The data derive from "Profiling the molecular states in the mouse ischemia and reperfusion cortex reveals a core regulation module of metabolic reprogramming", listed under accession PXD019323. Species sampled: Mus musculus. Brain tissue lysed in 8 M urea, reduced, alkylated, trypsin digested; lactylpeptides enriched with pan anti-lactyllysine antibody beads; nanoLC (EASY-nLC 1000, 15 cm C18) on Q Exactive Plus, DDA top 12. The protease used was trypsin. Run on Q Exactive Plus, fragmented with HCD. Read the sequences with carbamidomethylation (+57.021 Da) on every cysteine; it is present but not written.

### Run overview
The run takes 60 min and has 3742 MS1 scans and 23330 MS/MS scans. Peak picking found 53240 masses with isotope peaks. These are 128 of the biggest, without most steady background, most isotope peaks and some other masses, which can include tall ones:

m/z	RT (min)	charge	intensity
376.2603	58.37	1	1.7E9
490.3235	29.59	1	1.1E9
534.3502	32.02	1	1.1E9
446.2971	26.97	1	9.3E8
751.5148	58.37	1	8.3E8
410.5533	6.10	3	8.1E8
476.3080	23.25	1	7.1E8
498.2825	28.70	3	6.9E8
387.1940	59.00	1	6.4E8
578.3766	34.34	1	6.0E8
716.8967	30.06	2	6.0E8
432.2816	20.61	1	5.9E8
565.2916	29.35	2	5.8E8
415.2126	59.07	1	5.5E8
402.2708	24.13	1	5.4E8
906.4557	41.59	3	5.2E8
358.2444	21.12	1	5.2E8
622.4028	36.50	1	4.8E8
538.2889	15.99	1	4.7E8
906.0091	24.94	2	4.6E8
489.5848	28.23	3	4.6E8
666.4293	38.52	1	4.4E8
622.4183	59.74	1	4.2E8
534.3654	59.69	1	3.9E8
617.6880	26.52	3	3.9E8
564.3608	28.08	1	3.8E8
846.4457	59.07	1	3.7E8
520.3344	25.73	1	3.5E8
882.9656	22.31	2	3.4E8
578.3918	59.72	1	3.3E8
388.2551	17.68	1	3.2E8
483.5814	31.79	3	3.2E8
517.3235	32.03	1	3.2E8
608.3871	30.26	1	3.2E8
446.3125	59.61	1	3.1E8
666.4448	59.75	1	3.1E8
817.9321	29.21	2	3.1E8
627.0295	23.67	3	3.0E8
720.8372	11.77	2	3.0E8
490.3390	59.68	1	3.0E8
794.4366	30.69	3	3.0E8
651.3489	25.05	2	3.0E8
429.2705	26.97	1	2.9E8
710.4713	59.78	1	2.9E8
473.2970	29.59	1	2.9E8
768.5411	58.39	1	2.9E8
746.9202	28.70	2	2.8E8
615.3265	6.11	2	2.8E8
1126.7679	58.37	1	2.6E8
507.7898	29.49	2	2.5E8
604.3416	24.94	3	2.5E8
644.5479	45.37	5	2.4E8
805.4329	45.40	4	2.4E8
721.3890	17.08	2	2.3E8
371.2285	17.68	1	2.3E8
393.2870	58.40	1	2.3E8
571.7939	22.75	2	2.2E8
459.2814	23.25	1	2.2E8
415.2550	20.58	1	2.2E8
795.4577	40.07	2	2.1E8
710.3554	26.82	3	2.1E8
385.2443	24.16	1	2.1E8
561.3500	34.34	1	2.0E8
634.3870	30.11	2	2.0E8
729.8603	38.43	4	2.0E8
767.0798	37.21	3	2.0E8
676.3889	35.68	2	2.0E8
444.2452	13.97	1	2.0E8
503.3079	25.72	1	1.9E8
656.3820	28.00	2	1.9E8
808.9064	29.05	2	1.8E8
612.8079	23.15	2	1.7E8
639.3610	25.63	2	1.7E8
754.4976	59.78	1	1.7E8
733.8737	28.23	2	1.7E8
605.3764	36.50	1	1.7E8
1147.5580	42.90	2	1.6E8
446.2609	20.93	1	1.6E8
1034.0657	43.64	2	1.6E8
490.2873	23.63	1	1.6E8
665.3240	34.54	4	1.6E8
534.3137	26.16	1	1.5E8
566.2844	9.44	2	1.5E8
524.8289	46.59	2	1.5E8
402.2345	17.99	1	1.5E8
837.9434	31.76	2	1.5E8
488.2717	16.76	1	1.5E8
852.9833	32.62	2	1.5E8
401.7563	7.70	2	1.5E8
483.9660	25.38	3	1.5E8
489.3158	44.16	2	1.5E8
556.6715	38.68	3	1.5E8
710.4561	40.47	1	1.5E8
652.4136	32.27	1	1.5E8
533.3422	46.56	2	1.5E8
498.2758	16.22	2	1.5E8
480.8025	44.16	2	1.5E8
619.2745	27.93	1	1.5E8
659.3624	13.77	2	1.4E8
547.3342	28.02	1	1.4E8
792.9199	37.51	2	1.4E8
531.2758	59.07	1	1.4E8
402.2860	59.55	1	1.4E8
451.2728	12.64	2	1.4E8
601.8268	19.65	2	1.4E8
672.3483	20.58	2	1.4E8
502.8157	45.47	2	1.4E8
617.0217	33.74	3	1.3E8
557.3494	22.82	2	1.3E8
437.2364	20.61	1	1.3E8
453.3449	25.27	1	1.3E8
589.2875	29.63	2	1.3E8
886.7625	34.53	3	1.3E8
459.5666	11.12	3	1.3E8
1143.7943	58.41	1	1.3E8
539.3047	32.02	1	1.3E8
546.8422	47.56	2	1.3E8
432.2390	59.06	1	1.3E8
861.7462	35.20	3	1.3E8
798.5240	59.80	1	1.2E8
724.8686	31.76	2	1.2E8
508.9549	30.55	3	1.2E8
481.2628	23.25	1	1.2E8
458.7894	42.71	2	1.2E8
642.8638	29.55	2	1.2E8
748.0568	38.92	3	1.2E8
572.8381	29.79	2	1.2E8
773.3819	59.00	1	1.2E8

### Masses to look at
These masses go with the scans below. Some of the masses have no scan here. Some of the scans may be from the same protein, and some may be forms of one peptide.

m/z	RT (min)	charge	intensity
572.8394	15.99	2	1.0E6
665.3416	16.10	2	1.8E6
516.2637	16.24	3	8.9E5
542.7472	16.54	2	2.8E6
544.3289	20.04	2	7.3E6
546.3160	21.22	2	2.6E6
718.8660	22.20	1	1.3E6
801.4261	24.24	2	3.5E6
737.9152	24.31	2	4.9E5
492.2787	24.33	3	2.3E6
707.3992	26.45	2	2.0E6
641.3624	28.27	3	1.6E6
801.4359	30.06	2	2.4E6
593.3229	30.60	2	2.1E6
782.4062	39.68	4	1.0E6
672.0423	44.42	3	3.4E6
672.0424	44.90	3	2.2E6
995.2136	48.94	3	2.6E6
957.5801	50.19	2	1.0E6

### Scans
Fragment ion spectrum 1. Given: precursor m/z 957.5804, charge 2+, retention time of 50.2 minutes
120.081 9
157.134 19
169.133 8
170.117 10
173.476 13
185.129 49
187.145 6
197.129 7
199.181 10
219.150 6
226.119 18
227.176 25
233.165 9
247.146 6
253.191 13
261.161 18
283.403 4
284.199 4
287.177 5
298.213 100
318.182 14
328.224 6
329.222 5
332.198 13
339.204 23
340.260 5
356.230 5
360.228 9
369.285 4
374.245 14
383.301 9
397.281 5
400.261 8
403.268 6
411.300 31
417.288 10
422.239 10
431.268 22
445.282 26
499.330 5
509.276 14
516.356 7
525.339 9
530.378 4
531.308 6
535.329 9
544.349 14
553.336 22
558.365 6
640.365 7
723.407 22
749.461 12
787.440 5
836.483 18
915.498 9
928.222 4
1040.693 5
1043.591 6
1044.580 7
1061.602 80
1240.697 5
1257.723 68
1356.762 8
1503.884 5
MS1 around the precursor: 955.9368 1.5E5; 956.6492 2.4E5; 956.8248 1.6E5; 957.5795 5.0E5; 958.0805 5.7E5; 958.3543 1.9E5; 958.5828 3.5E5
Call: AIIIFVPVPQLK[+86.0368]SFQK (probable)
Annotation: 120.081 = Imm-F; 157.134 = a2; 169.133 = int. VP-28; 185.129 = b2; 197.129 = int. VP; 199.181 = int. II-28; 219.150 = int. FV-28; 226.119 = int. PQ; 227.176 = int. II; 233.165 = int. IF-28; 247.146 = int. FV; 261.161 = int. IF; 298.213 = b3; 328.224 = int. LK[+86.0368]; 339.204 = int. PQL; 340.260 = int. III; 360.228 = int. IFV; 374.245 = int. IIF; 383.301 = a4; 411.300 = b4; 422.239 = y3; 509.276 = y4; 531.308 = y8^2+; 535.329 = int. PVPQL; 553.336 = int. PQLK[+86.0368]; 558.365 = b5; 640.365 = int. PQLK[+86.0368]S; 723.407 = y5; 749.461 = int. PVPQLK[+86.0368]; 787.440 = int. PQLK[+86.0368]SF; 836.483 = y6; 1043.591 = y8-18; 1044.580 = y8-17; 1061.602 = y8; 1240.697 = y10-17; 1257.723 = y10; 1356.762 = y11; 1503.884 = y12

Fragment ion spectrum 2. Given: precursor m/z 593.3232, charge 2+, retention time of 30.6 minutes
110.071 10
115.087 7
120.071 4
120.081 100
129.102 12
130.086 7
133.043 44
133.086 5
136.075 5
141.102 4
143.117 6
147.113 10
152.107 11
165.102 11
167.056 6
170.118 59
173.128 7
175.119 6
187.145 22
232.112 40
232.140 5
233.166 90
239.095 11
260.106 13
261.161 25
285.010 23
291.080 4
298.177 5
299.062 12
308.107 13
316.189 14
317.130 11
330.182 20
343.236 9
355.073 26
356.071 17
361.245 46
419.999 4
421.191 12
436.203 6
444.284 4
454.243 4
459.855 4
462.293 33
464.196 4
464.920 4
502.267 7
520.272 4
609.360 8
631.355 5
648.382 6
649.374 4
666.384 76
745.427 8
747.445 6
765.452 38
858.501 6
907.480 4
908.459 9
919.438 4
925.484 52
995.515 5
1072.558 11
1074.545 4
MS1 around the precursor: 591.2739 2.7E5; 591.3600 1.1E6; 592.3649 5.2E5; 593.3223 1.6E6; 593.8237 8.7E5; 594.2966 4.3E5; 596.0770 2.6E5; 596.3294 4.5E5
Call: LFCVGFTK[+86.0368]K (probable)
Annotation: 120.081 = Imm-F; 129.102 = y1-18; 130.086 = y1-17; 133.043 = Imm-C(cam); 147.113 = y1; 232.112 = int. CV-28; 233.166 = a2; 260.106 = int. CV; 261.161 = b2; 298.177 = int. TK[+86.0368]-18; 308.107 = int. FC; 316.189 = int. TK[+86.0368]; 317.130 = int. CVG; 343.236 = y2-18; 361.245 = y2; 421.191 = b3; 444.284 = y3-18; 454.243 = y7-18^2+; 462.293 = y3; 464.196 = int. FCVG; 520.272 = b8^2+; 609.360 = y4; 666.384 = y5; 747.445 = y6-18; 765.452 = y6; 907.480 = y7-18; 908.459 = y7-17; 925.484 = y7; 1072.558 = y8

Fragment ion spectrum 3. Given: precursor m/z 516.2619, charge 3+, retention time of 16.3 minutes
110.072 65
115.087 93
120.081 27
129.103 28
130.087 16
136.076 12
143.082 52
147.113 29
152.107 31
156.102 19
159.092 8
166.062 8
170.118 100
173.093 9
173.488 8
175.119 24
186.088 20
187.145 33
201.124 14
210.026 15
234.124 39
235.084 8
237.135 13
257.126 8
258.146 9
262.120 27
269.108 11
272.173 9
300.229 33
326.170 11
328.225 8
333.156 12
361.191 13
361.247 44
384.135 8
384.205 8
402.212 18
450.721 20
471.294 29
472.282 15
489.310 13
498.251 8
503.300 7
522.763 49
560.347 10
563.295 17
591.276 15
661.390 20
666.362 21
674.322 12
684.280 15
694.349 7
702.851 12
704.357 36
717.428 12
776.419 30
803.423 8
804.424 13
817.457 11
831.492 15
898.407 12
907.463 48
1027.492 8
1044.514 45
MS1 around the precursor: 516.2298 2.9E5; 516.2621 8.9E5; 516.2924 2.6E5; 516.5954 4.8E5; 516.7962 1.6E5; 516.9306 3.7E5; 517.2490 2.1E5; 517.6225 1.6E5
Call: AANFVHMDTAQK[+86.0368]K (probable)
Annotation: 110.072 = Imm-H; 115.087 = a2; 120.081 = Imm-F; 129.103 = y1-18; 130.087 = y1-17; 143.082 = b2; 147.113 = y1; 173.093 = int. TA; 186.088 = int. AN; 234.124 = int. NF-28; 237.135 = int. VH; 257.126 = b3; 262.120 = int. NF; 269.108 = int. HM; 333.156 = int. ANF; 361.191 = int. NFV; 361.247 = y2; 384.135 = int. HMD; 384.205 = int. FVH; 471.294 = y3-18; 472.282 = y3-17; 489.310 = y3; 498.251 = int. NFVH; 522.763 = y8^2+; 560.347 = y4; 563.295 = y9-18^2+; 661.390 = y5; 694.349 = y11-17^2+; 702.851 = y11^2+; 776.419 = y6; 907.463 = y7; 1027.492 = y8-17; 1044.514 = y8

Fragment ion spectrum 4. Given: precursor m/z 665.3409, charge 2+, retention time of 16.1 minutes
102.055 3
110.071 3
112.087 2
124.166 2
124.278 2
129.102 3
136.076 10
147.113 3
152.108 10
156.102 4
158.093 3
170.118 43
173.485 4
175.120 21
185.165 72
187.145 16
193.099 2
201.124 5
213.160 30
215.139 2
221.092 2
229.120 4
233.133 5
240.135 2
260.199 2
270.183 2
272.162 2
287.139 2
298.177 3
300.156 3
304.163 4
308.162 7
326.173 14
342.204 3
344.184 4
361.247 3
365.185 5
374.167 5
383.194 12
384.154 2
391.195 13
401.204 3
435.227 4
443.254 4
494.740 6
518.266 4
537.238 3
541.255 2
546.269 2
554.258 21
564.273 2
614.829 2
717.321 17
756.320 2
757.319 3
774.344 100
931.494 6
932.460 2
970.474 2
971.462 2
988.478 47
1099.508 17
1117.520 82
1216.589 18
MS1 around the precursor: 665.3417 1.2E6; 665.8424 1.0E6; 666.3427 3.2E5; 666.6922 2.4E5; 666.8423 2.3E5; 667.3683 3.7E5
Call: IVEK[+86.0368]GYYSER (probable)
Annotation: 102.055 = Imm-E; 112.087 = Imm-R-17; 136.076 = Imm-Y; 158.093 = y1-17; 175.120 = y1; 185.165 = a2; 193.099 = int. GY-28; 201.124 = int. VE-28; 213.160 = b2; 221.092 = int. GY; 229.120 = int. VE; 272.162 = int. K[+86.0368]G; 287.139 = y2-17; 298.177 = b5-18^2+; 304.163 = y2; 326.173 = int. EK[+86.0368]-18; 342.204 = b3; 344.184 = int. EK[+86.0368]; 374.167 = y3-17; 383.194 = int. EK[+86.0368]G-18; 384.154 = int. GYY; 391.195 = y3; 401.204 = int. EK[+86.0368]G; 435.227 = int. K[+86.0368]GY; 443.254 = int. VEK[+86.0368]; 494.740 = y7^2+; 554.258 = y4; 717.321 = y5; 757.319 = y6-17; 774.344 = y6; 970.474 = y7-18; 988.478 = y7; 1099.508 = y8-18; 1117.520 = y8; 1216.589 = y9

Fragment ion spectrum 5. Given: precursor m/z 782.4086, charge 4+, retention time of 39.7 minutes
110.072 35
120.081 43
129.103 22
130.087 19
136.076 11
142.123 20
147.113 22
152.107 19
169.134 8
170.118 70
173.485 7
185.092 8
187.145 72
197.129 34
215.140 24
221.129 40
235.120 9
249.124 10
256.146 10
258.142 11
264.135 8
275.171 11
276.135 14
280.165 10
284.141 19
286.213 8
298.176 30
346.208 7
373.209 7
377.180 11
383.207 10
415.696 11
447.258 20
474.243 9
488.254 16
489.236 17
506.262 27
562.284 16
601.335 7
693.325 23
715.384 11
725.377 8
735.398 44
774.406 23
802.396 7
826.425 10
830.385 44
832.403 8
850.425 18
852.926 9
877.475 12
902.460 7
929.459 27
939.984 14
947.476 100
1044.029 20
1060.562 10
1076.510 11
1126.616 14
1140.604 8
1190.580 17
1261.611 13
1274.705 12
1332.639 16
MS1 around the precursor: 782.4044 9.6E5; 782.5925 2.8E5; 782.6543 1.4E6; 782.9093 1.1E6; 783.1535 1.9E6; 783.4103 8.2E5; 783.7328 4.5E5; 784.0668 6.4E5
Call: LTTFQALQHPWVTGK[+86.0368]AANFVHMDTAQK (probable)
Annotation: 110.072 = Imm-H; 120.081 = Imm-F; 129.103 = y1-18; 130.087 = y1-17; 147.113 = y1; 187.145 = a2; 197.129 = b2-18; 215.140 = b2; 221.129 = int. TF-28; 235.120 = int. HP; 249.124 = int. TF; 256.146 = int. PW-28; 258.142 = y2-17; 275.171 = y2; 276.135 = int. FQ; 284.141 = int. PW; 298.176 = b3-18; 346.208 = y3; 373.209 = int. TGK[+86.0368]; 377.180 = int. TFQ; 383.207 = int. PWV; 415.696 = y7^2+; 447.258 = y4; 562.284 = y5; 693.325 = y6; 802.396 = y14^2+; 830.385 = y7; 852.926 = y15^2+; 902.460 = y16^2+; 929.459 = y8; 1044.029 = y18^2+; 1140.604 = b20-17^2+; 1261.611 = y11; 1332.639 = y12

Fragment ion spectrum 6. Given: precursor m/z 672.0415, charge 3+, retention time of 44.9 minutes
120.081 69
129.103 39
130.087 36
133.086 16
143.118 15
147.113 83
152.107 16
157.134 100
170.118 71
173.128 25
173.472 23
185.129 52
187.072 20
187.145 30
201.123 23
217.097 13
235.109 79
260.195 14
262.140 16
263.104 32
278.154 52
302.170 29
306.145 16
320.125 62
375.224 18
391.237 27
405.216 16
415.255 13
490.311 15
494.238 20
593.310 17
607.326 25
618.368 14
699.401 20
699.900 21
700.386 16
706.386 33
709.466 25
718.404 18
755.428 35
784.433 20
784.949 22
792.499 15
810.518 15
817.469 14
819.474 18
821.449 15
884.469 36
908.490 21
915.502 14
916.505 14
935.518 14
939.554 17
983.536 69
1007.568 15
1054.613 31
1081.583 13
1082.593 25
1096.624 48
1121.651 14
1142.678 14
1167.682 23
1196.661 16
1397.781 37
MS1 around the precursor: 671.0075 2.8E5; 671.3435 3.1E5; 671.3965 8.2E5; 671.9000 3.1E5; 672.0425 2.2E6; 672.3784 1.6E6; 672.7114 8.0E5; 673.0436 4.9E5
Call: IADFGLSK[+86.0368]IVEHQVLMK (probable)
Annotation: 120.081 = Imm-F; 129.103 = y1-18; 130.087 = y1-17; 147.113 = y1; 157.134 = a2; 173.128 = int. LS-28; 185.129 = b2; 187.072 = int. AD; 201.123 = int. LS; 235.109 = int. DF-28; 263.104 = int. DF; 278.154 = y2; 302.170 = int. SK[+86.0368]; 320.125 = int. DFG; 391.237 = y3; 405.216 = int. FGLS; 415.255 = int. LSK[+86.0368]; 490.311 = y4; 494.238 = int. VEHQ; 618.368 = y5; 699.401 = y11^2+; 699.900 = y11^2+ isotope; 755.428 = y6; 884.469 = y7; 915.502 = y15^2+; 983.536 = y8; 1096.624 = y9; 1397.781 = y11

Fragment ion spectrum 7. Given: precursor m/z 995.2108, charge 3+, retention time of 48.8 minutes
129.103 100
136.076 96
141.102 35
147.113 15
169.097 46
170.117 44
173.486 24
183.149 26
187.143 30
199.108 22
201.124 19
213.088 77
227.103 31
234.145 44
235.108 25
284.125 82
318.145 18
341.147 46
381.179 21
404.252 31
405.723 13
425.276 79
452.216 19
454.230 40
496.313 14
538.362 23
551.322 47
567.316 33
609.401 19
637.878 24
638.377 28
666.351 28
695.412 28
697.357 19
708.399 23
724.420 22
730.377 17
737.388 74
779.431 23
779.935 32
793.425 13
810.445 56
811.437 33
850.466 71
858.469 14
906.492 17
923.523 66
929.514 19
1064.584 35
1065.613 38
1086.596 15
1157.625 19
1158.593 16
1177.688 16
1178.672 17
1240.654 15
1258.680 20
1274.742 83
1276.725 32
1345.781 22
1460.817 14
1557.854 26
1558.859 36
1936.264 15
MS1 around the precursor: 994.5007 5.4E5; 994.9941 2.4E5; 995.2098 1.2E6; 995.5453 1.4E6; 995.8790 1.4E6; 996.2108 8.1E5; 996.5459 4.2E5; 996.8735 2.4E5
Call: DLKPENLLYATPAPDAPLK[+86.0368]IADFGLSK (probable)
Annotation: 129.103 = y1-18; 136.076 = Imm-Y; 141.102 = int. PA-28; 147.113 = y1; 169.097 = int. PA; 199.108 = int. TP; 201.124 = a2; 213.088 = int. PD; 227.103 = int. PE; 234.145 = y2; 235.108 = int. YA; 284.125 = int. APD; 341.147 = int. PEN; 381.179 = int. PAPD; 404.252 = y4; 405.723 = b7^2+; 425.276 = int. PLK[+86.0368]; 452.216 = int. PAPDA; 454.230 = int. PENL; 496.313 = int. APLK[+86.0368]; 538.362 = int. PLK[+86.0368]I; 551.322 = y5; 567.316 = int. PENLL; 609.401 = int. PLK[+86.0368]IA; 637.878 = y11^2+; 638.377 = y11^2+ isotope; 666.351 = y6; 697.357 = b6; 708.399 = int. PDAPLK[+86.0368]; 730.377 = int. PENLLY; 737.388 = y7; 779.431 = y14^2+; 779.935 = y14^2+ isotope; 793.425 = b7-17; 810.445 = b7; 850.466 = y8; 906.492 = b8-17; 923.523 = b8; 1064.584 = y9; 1086.596 = b9; 1157.625 = b10; 1177.688 = y10; 1240.654 = b11-18; 1258.680 = b11; 1274.742 = y11; 1345.781 = y12; 1460.817 = y13; 1557.854 = y14; 1558.859 = y14 isotope

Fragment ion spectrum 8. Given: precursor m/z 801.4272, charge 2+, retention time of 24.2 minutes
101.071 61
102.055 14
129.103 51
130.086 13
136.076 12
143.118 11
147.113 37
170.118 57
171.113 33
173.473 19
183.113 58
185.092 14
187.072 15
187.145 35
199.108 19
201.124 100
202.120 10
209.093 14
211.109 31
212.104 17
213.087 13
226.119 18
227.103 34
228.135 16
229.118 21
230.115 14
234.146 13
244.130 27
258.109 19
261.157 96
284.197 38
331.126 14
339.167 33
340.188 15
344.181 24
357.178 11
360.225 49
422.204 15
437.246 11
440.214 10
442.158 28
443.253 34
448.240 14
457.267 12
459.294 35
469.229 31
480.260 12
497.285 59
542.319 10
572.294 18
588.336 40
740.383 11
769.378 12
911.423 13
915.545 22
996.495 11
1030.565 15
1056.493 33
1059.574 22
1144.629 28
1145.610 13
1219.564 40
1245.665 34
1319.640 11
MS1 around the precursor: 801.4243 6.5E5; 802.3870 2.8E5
Call: EVQTNDLK[+86.0368]EVVNK (probable)
Annotation: 101.071 = Imm-Q; 102.055 = a1; 129.103 = y1-18; 130.086 = y1-17; 147.113 = y1; 201.124 = a2; 211.109 = b2-18; 229.118 = b2; 244.130 = y2-17; 261.157 = y2; 331.126 = int. TND; 339.167 = b3-18; 357.178 = b3; 360.225 = y3; 440.214 = b4-18; 443.253 = int. DLK[+86.0368]; 457.267 = int. LK[+86.0368]E; 459.294 = y4; 542.319 = int. K[+86.0368]EVV; 572.294 = int. DLK[+86.0368]E; 588.336 = y5; 915.545 = y7; 996.495 = b8-18; 1144.629 = y9; 1245.665 = y10

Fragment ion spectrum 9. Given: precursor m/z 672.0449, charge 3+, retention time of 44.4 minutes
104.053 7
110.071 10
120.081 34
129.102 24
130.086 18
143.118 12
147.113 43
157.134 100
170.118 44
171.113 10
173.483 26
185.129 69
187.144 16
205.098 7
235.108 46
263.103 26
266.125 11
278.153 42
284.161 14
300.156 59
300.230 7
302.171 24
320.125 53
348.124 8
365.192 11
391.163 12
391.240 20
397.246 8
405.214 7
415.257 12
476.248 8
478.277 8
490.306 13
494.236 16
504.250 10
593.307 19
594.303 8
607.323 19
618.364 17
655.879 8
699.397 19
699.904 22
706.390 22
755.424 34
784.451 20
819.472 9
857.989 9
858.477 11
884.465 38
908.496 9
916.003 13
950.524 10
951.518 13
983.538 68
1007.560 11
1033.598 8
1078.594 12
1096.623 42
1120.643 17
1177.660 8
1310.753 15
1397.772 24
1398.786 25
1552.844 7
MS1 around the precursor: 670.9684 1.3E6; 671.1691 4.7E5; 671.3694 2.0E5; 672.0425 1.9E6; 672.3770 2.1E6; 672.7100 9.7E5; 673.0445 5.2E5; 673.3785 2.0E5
Same precursor as scan 6. Shared peaks include scan 6's y4, y5, y6, y7, y8, y9, y11 and y11^2+.
Call: IADFGLSK[+86.0368]IVEHQVLMK (probable)
Annotation: 104.053 = Imm-M; 110.071 = Imm-H; 120.081 = Imm-F; 129.102 = y1-18; 130.086 = y1-17; 143.118 = int. GL-28; 147.113 = y1; 157.134 = a2; 171.113 = int. GL; 185.129 = b2; 205.098 = int. FG; 235.108 = int. DF-28; 263.103 = int. DF; 266.125 = int. HQ; 278.153 = y2; 284.161 = int. SK[+86.0368]-18; 300.156 = b3; 302.171 = int. SK[+86.0368]; 320.125 = int. DFG; 365.192 = int. HQV; 391.163 = int. ADFG; 391.240 = y3; 397.246 = int. LSK[+86.0368]-18; 405.214 = int. FGLS; 415.257 = int. LSK[+86.0368]; 476.248 = a5; 478.277 = int. HQVL; 490.306 = y4; 494.236 = int. VEHQ; 504.250 = b5; 618.364 = y5; 655.879 = y10^2+; 699.397 = y11^2+; 699.904 = y11^2+ isotope; 755.424 = y6; 784.451 = y13^2+; 857.989 = y14^2+; 884.465 = y7; 983.538 = y8; 1007.560 = precursor^2+; 1096.623 = y9; 1310.753 = y10; 1397.772 = y11; 1398.786 = y11 isotope

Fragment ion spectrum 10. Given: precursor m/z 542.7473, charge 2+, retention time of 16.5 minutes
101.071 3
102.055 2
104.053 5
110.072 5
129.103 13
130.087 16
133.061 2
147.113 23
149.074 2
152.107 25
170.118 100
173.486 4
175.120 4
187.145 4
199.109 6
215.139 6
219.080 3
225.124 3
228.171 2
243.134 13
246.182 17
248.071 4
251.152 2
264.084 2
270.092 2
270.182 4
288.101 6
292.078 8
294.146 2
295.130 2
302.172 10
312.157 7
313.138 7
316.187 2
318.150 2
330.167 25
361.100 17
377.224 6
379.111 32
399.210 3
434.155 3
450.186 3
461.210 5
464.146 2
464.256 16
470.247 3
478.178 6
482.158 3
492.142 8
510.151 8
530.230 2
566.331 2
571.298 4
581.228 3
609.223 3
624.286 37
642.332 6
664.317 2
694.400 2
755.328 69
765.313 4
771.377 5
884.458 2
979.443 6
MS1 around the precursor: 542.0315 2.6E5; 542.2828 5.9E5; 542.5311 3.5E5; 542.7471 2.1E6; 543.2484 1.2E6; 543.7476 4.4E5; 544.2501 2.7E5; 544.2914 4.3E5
Call: DK[+86.0368]MCSMVK (probable)
Annotation: 104.053 = Imm-M; 129.103 = y1-18; 130.087 = y1-17; 147.113 = y1; 228.171 = y2-18; 246.182 = y2; 302.172 = a2; 312.157 = b2-18; 313.138 = b2-17; 318.150 = int. SMV; 330.167 = b2; 361.100 = int. MCS-18; 377.224 = y3; 379.111 = int. MCS; 461.210 = b3; 464.256 = y4; 478.178 = int. CSMV; 510.151 = int. MCSM; 624.286 = y5; 755.328 = y6

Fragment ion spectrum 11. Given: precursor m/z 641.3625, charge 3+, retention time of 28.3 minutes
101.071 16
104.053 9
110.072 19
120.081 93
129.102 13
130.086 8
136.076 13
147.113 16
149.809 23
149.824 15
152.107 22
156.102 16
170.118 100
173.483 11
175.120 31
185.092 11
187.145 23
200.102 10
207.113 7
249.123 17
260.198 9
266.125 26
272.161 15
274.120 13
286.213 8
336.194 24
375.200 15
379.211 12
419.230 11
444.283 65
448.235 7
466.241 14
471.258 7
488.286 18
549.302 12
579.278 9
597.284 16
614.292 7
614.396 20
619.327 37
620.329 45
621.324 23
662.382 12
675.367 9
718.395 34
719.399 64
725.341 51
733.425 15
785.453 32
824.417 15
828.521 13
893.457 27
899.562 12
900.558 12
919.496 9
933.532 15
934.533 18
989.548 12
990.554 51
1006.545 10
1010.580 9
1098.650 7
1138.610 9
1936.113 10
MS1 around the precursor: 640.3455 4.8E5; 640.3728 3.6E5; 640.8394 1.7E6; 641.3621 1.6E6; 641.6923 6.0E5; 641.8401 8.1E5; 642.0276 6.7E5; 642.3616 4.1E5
Call: HQISMQVAQAK[+86.0368]GLPSLK (probable)
Annotation: 101.071 = Imm-Q; 104.053 = Imm-M; 110.072 = Imm-H; 129.102 = y1-18; 130.086 = y1-17; 147.113 = y1; 260.198 = y2; 266.125 = b2; 379.211 = b3; 444.283 = y4; 466.241 = b4; 471.258 = int. QAK[+86.0368]G; 579.278 = b5-18; 597.284 = b5; 614.396 = y6; 725.341 = b6; 824.417 = b7; 828.521 = y7; 899.562 = y8; 900.558 = y8 isotope; 1010.580 = y9-17; 1098.650 = y10

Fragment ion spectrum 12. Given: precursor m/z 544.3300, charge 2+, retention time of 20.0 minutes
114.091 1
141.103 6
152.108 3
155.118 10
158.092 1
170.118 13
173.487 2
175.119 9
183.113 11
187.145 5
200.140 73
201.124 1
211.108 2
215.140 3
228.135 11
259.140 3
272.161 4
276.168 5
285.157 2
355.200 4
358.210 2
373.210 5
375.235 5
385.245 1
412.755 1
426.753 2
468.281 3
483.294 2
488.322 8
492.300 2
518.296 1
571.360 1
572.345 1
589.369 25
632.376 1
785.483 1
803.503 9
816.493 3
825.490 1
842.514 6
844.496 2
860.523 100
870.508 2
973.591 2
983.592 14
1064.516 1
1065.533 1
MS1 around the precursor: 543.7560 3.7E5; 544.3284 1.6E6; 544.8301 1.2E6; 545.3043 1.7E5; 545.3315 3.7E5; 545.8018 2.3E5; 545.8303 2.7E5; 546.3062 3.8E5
Call: NIGK[+86.0368]TLVTR (probable)
Annotation: 158.092 = y1-17; 175.119 = y1; 183.113 = int. VT-18; 187.145 = int. TL-28; 200.140 = a2; 201.124 = int. VT; 211.108 = b2-17; 215.140 = int. TL; 228.135 = b2; 259.140 = y2-17; 272.161 = int. GK[+86.0368]; 276.168 = y2; 285.157 = b3; 355.200 = int. GK[+86.0368]T-18; 358.210 = y3-17; 373.210 = int. GK[+86.0368]T; 375.235 = y3; 385.245 = int. IGK[+86.0368]; 488.322 = y4; 571.360 = y5-18; 572.345 = y5-17; 589.369 = y5; 785.483 = y6-18; 803.503 = y6; 842.514 = y7-18; 860.523 = y7

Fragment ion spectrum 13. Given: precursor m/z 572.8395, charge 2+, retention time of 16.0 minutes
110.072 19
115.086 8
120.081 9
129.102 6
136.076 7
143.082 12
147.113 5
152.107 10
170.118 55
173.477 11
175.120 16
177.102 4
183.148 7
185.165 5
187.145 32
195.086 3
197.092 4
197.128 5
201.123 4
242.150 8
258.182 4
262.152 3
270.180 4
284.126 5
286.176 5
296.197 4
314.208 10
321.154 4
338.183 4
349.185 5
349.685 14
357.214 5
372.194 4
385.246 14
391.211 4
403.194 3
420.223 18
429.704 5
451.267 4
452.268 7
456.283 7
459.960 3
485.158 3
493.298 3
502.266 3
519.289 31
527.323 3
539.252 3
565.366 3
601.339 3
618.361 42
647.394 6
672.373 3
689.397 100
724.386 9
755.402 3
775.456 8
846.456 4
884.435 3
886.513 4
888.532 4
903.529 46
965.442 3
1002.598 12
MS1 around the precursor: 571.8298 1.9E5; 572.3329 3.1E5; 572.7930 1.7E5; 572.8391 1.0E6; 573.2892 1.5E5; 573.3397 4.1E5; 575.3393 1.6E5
Call: AAVK[+86.0368]AVVASSR (probable)
Annotation: 115.086 = a2; 143.082 = b2; 175.120 = y1; 242.150 = b3; 258.182 = int. K[+86.0368]A-28; 262.152 = y2; 270.180 = int. AVV; 286.176 = int. K[+86.0368]A; 314.208 = int. VK[+86.0368]; 349.185 = y3; 357.214 = int. VVAS; 385.246 = int. AVK[+86.0368]; 403.194 = y4-17; 420.223 = y4; 452.268 = y8^2+; 456.283 = b4; 502.266 = y5-17; 519.289 = y5; 527.323 = b5; 601.339 = y6-17; 618.361 = y6; 672.373 = y7-17; 689.397 = y7; 903.529 = y8; 1002.598 = y9

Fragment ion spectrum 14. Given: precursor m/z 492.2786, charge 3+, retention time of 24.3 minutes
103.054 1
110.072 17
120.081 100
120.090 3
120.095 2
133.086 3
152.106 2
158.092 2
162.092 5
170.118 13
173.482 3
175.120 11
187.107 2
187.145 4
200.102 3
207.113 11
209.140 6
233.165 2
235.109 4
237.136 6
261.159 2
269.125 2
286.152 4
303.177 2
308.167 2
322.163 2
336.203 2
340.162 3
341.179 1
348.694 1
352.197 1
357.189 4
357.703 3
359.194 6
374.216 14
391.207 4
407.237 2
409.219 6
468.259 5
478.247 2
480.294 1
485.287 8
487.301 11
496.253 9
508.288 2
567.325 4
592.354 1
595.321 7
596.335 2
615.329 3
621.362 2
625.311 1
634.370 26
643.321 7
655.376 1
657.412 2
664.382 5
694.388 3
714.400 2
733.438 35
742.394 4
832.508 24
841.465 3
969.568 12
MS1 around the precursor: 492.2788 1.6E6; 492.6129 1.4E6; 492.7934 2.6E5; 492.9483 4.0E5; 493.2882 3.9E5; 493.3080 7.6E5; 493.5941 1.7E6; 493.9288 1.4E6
Call: FSGK[+86.0368]HVVFIAQR (probable)
Annotation: 110.072 = Imm-H; 120.081 = Imm-F; 158.092 = y1-17; 175.120 = y1; 200.102 = int. AQ; 207.113 = a2; 209.140 = int. HV-28; 233.165 = int. FI-28; 235.109 = b2; 237.136 = int. HV; 261.159 = int. FI; 286.152 = y2-17; 303.177 = y2; 322.163 = b5^2+; 336.203 = int. HVV; 352.197 = int. K[+86.0368]H; 357.189 = y3-17; 359.194 = int. SGK[+86.0368]; 374.216 = y3; 409.219 = int. GK[+86.0368]H; 485.287 = y8^2+; 487.301 = y4; 496.253 = int. SGK[+86.0368]H; 508.288 = int. GK[+86.0368]HV; 592.354 = y9^2+; 615.329 = a5; 625.311 = b5-18; 634.370 = y5; 643.321 = b5; 655.376 = y11-18^2+; 664.382 = y11^2+; 714.400 = a6; 733.438 = y6; 742.394 = b6; 832.508 = y7; 841.465 = b7; 969.568 = y8

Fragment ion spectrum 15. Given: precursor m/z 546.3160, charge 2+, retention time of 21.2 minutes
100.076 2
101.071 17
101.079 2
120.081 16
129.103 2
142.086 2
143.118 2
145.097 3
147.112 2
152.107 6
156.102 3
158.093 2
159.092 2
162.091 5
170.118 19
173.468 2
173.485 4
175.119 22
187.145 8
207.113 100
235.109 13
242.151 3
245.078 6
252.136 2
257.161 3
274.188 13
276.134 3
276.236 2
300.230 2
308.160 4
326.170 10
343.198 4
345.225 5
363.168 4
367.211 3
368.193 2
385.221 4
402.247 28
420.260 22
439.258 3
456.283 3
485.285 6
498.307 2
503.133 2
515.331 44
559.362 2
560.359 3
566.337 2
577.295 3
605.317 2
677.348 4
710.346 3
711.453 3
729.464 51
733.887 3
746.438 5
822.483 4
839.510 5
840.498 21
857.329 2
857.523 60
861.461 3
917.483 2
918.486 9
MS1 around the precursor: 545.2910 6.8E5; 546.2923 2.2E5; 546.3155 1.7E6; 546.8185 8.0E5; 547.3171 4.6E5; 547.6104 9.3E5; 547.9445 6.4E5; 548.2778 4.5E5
Call: SFQK[+86.0368]IQVR (probable)
Annotation: 101.071 = Imm-Q; 120.081 = Imm-F; 158.093 = y1-17; 175.119 = y1; 207.113 = a2; 235.109 = b2; 242.151 = int. IQ; 257.161 = y2-17; 274.188 = y2; 276.134 = int. FQ; 343.198 = int. QK[+86.0368]; 363.168 = b3; 385.221 = y3-17; 402.247 = y3; 456.283 = int. QK[+86.0368]I; 498.307 = y4-17; 515.331 = y4; 577.295 = b4; 729.464 = y5; 840.498 = y6-17; 857.523 = y6

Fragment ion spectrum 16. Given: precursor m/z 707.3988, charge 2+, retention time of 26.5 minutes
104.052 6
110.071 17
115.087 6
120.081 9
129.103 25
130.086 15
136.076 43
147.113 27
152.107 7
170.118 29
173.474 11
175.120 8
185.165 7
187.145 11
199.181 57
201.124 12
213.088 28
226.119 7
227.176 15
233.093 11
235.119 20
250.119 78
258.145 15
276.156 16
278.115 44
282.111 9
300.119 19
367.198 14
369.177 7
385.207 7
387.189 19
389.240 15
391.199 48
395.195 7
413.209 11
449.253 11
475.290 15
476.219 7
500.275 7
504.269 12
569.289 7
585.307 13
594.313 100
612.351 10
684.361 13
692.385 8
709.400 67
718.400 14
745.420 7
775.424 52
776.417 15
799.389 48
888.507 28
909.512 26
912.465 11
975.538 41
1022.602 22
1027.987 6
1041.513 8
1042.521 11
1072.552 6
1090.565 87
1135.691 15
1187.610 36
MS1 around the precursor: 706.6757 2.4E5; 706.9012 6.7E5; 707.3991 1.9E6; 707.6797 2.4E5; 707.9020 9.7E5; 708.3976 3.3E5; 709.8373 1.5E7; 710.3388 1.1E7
Call: LIPDSIGK[+86.0368]DIEK (probable)
Annotation: 129.103 = y1-18; 130.086 = y1-17; 147.113 = y1; 199.181 = a2; 227.176 = b2; 258.145 = y2-18; 276.156 = y2; 282.111 = int. PDS-18; 300.119 = int. PDS; 387.189 = int. GK[+86.0368]D; 389.240 = y3; 500.275 = int. IGK[+86.0368]D; 504.269 = y4; 585.307 = y10-18^2+; 594.313 = y10^2+; 684.361 = int. PDSIGK[+86.0368]; 718.400 = y5; 775.424 = y6; 888.507 = y7; 975.538 = y8; 1072.552 = y9-18; 1090.565 = y9; 1187.610 = y10

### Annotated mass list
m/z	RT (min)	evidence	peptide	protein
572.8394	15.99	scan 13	AAVK[+86.0368]AVVASSR	Camk4
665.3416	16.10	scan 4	IVEK[+86.0368]GYYSER	Camk4
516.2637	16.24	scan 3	AANFVHMDTAQK[+86.0368]K	Camk4
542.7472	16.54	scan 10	DK[+86.0368]MCSMVK	Rps3a
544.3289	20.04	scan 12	NIGK[+86.0368]TLVTR	Rps3a
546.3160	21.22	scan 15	SFQK[+86.0368]IQVR	Rps7
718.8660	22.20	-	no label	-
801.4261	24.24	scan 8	EVQTNDLK[+86.0368]EVVNK	Rps3a
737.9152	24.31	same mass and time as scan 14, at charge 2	FSGK[+86.0368]HVVFIAQR	Rps7
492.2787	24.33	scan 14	FSGK[+86.0368]HVVFIAQR	Rps7
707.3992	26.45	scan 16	LIPDSIGK[+86.0368]DIEK	Rps3a
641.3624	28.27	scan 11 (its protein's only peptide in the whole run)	HQISMQVAQAK[+86.0368]GLPSLK	Agpat4 (rests on one peptide)
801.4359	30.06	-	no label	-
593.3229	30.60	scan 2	LFCVGFTK[+86.0368]K	Rps3a
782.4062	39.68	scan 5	LTTFQALQHPWVTGK[+86.0368]AANFVHMDTAQK	Camk4
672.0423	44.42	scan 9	IADFGLSK[+86.0368]IVEHQVLMK	Camk4
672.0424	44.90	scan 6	IADFGLSK[+86.0368]IVEHQVLMK	Camk4
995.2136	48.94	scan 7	DLKPENLLYATPAPDAPLK[+86.0368]IADFGLSK	Camk4
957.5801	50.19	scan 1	AIIIFVPVPQLK[+86.0368]SFQK	Rps7

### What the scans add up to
- Scans 1, 14 and 15: 3 peptides of Small ribosomal subunit protein eS7 (Rps7, P62082). These scans cover residues 59-78 and 87-98 of its 194 residues.
- Scans 2, 8, 10, 12 and 16: 5 peptides of Small ribosomal subunit protein eS1 (Rps3a, P97351). These scans cover residues 43-51, 108-115, 137-145 and 175-199 of its 264 residues.
- Scans 3, 4, 5, 6, 7, 9 and 13: 6 peptides of Calcium/calmodulin-dependent protein kinase type IV (Camk4, P08414). These scans cover residues 126-135, 160-195, 285-312 and 324-334 of its 469 residues.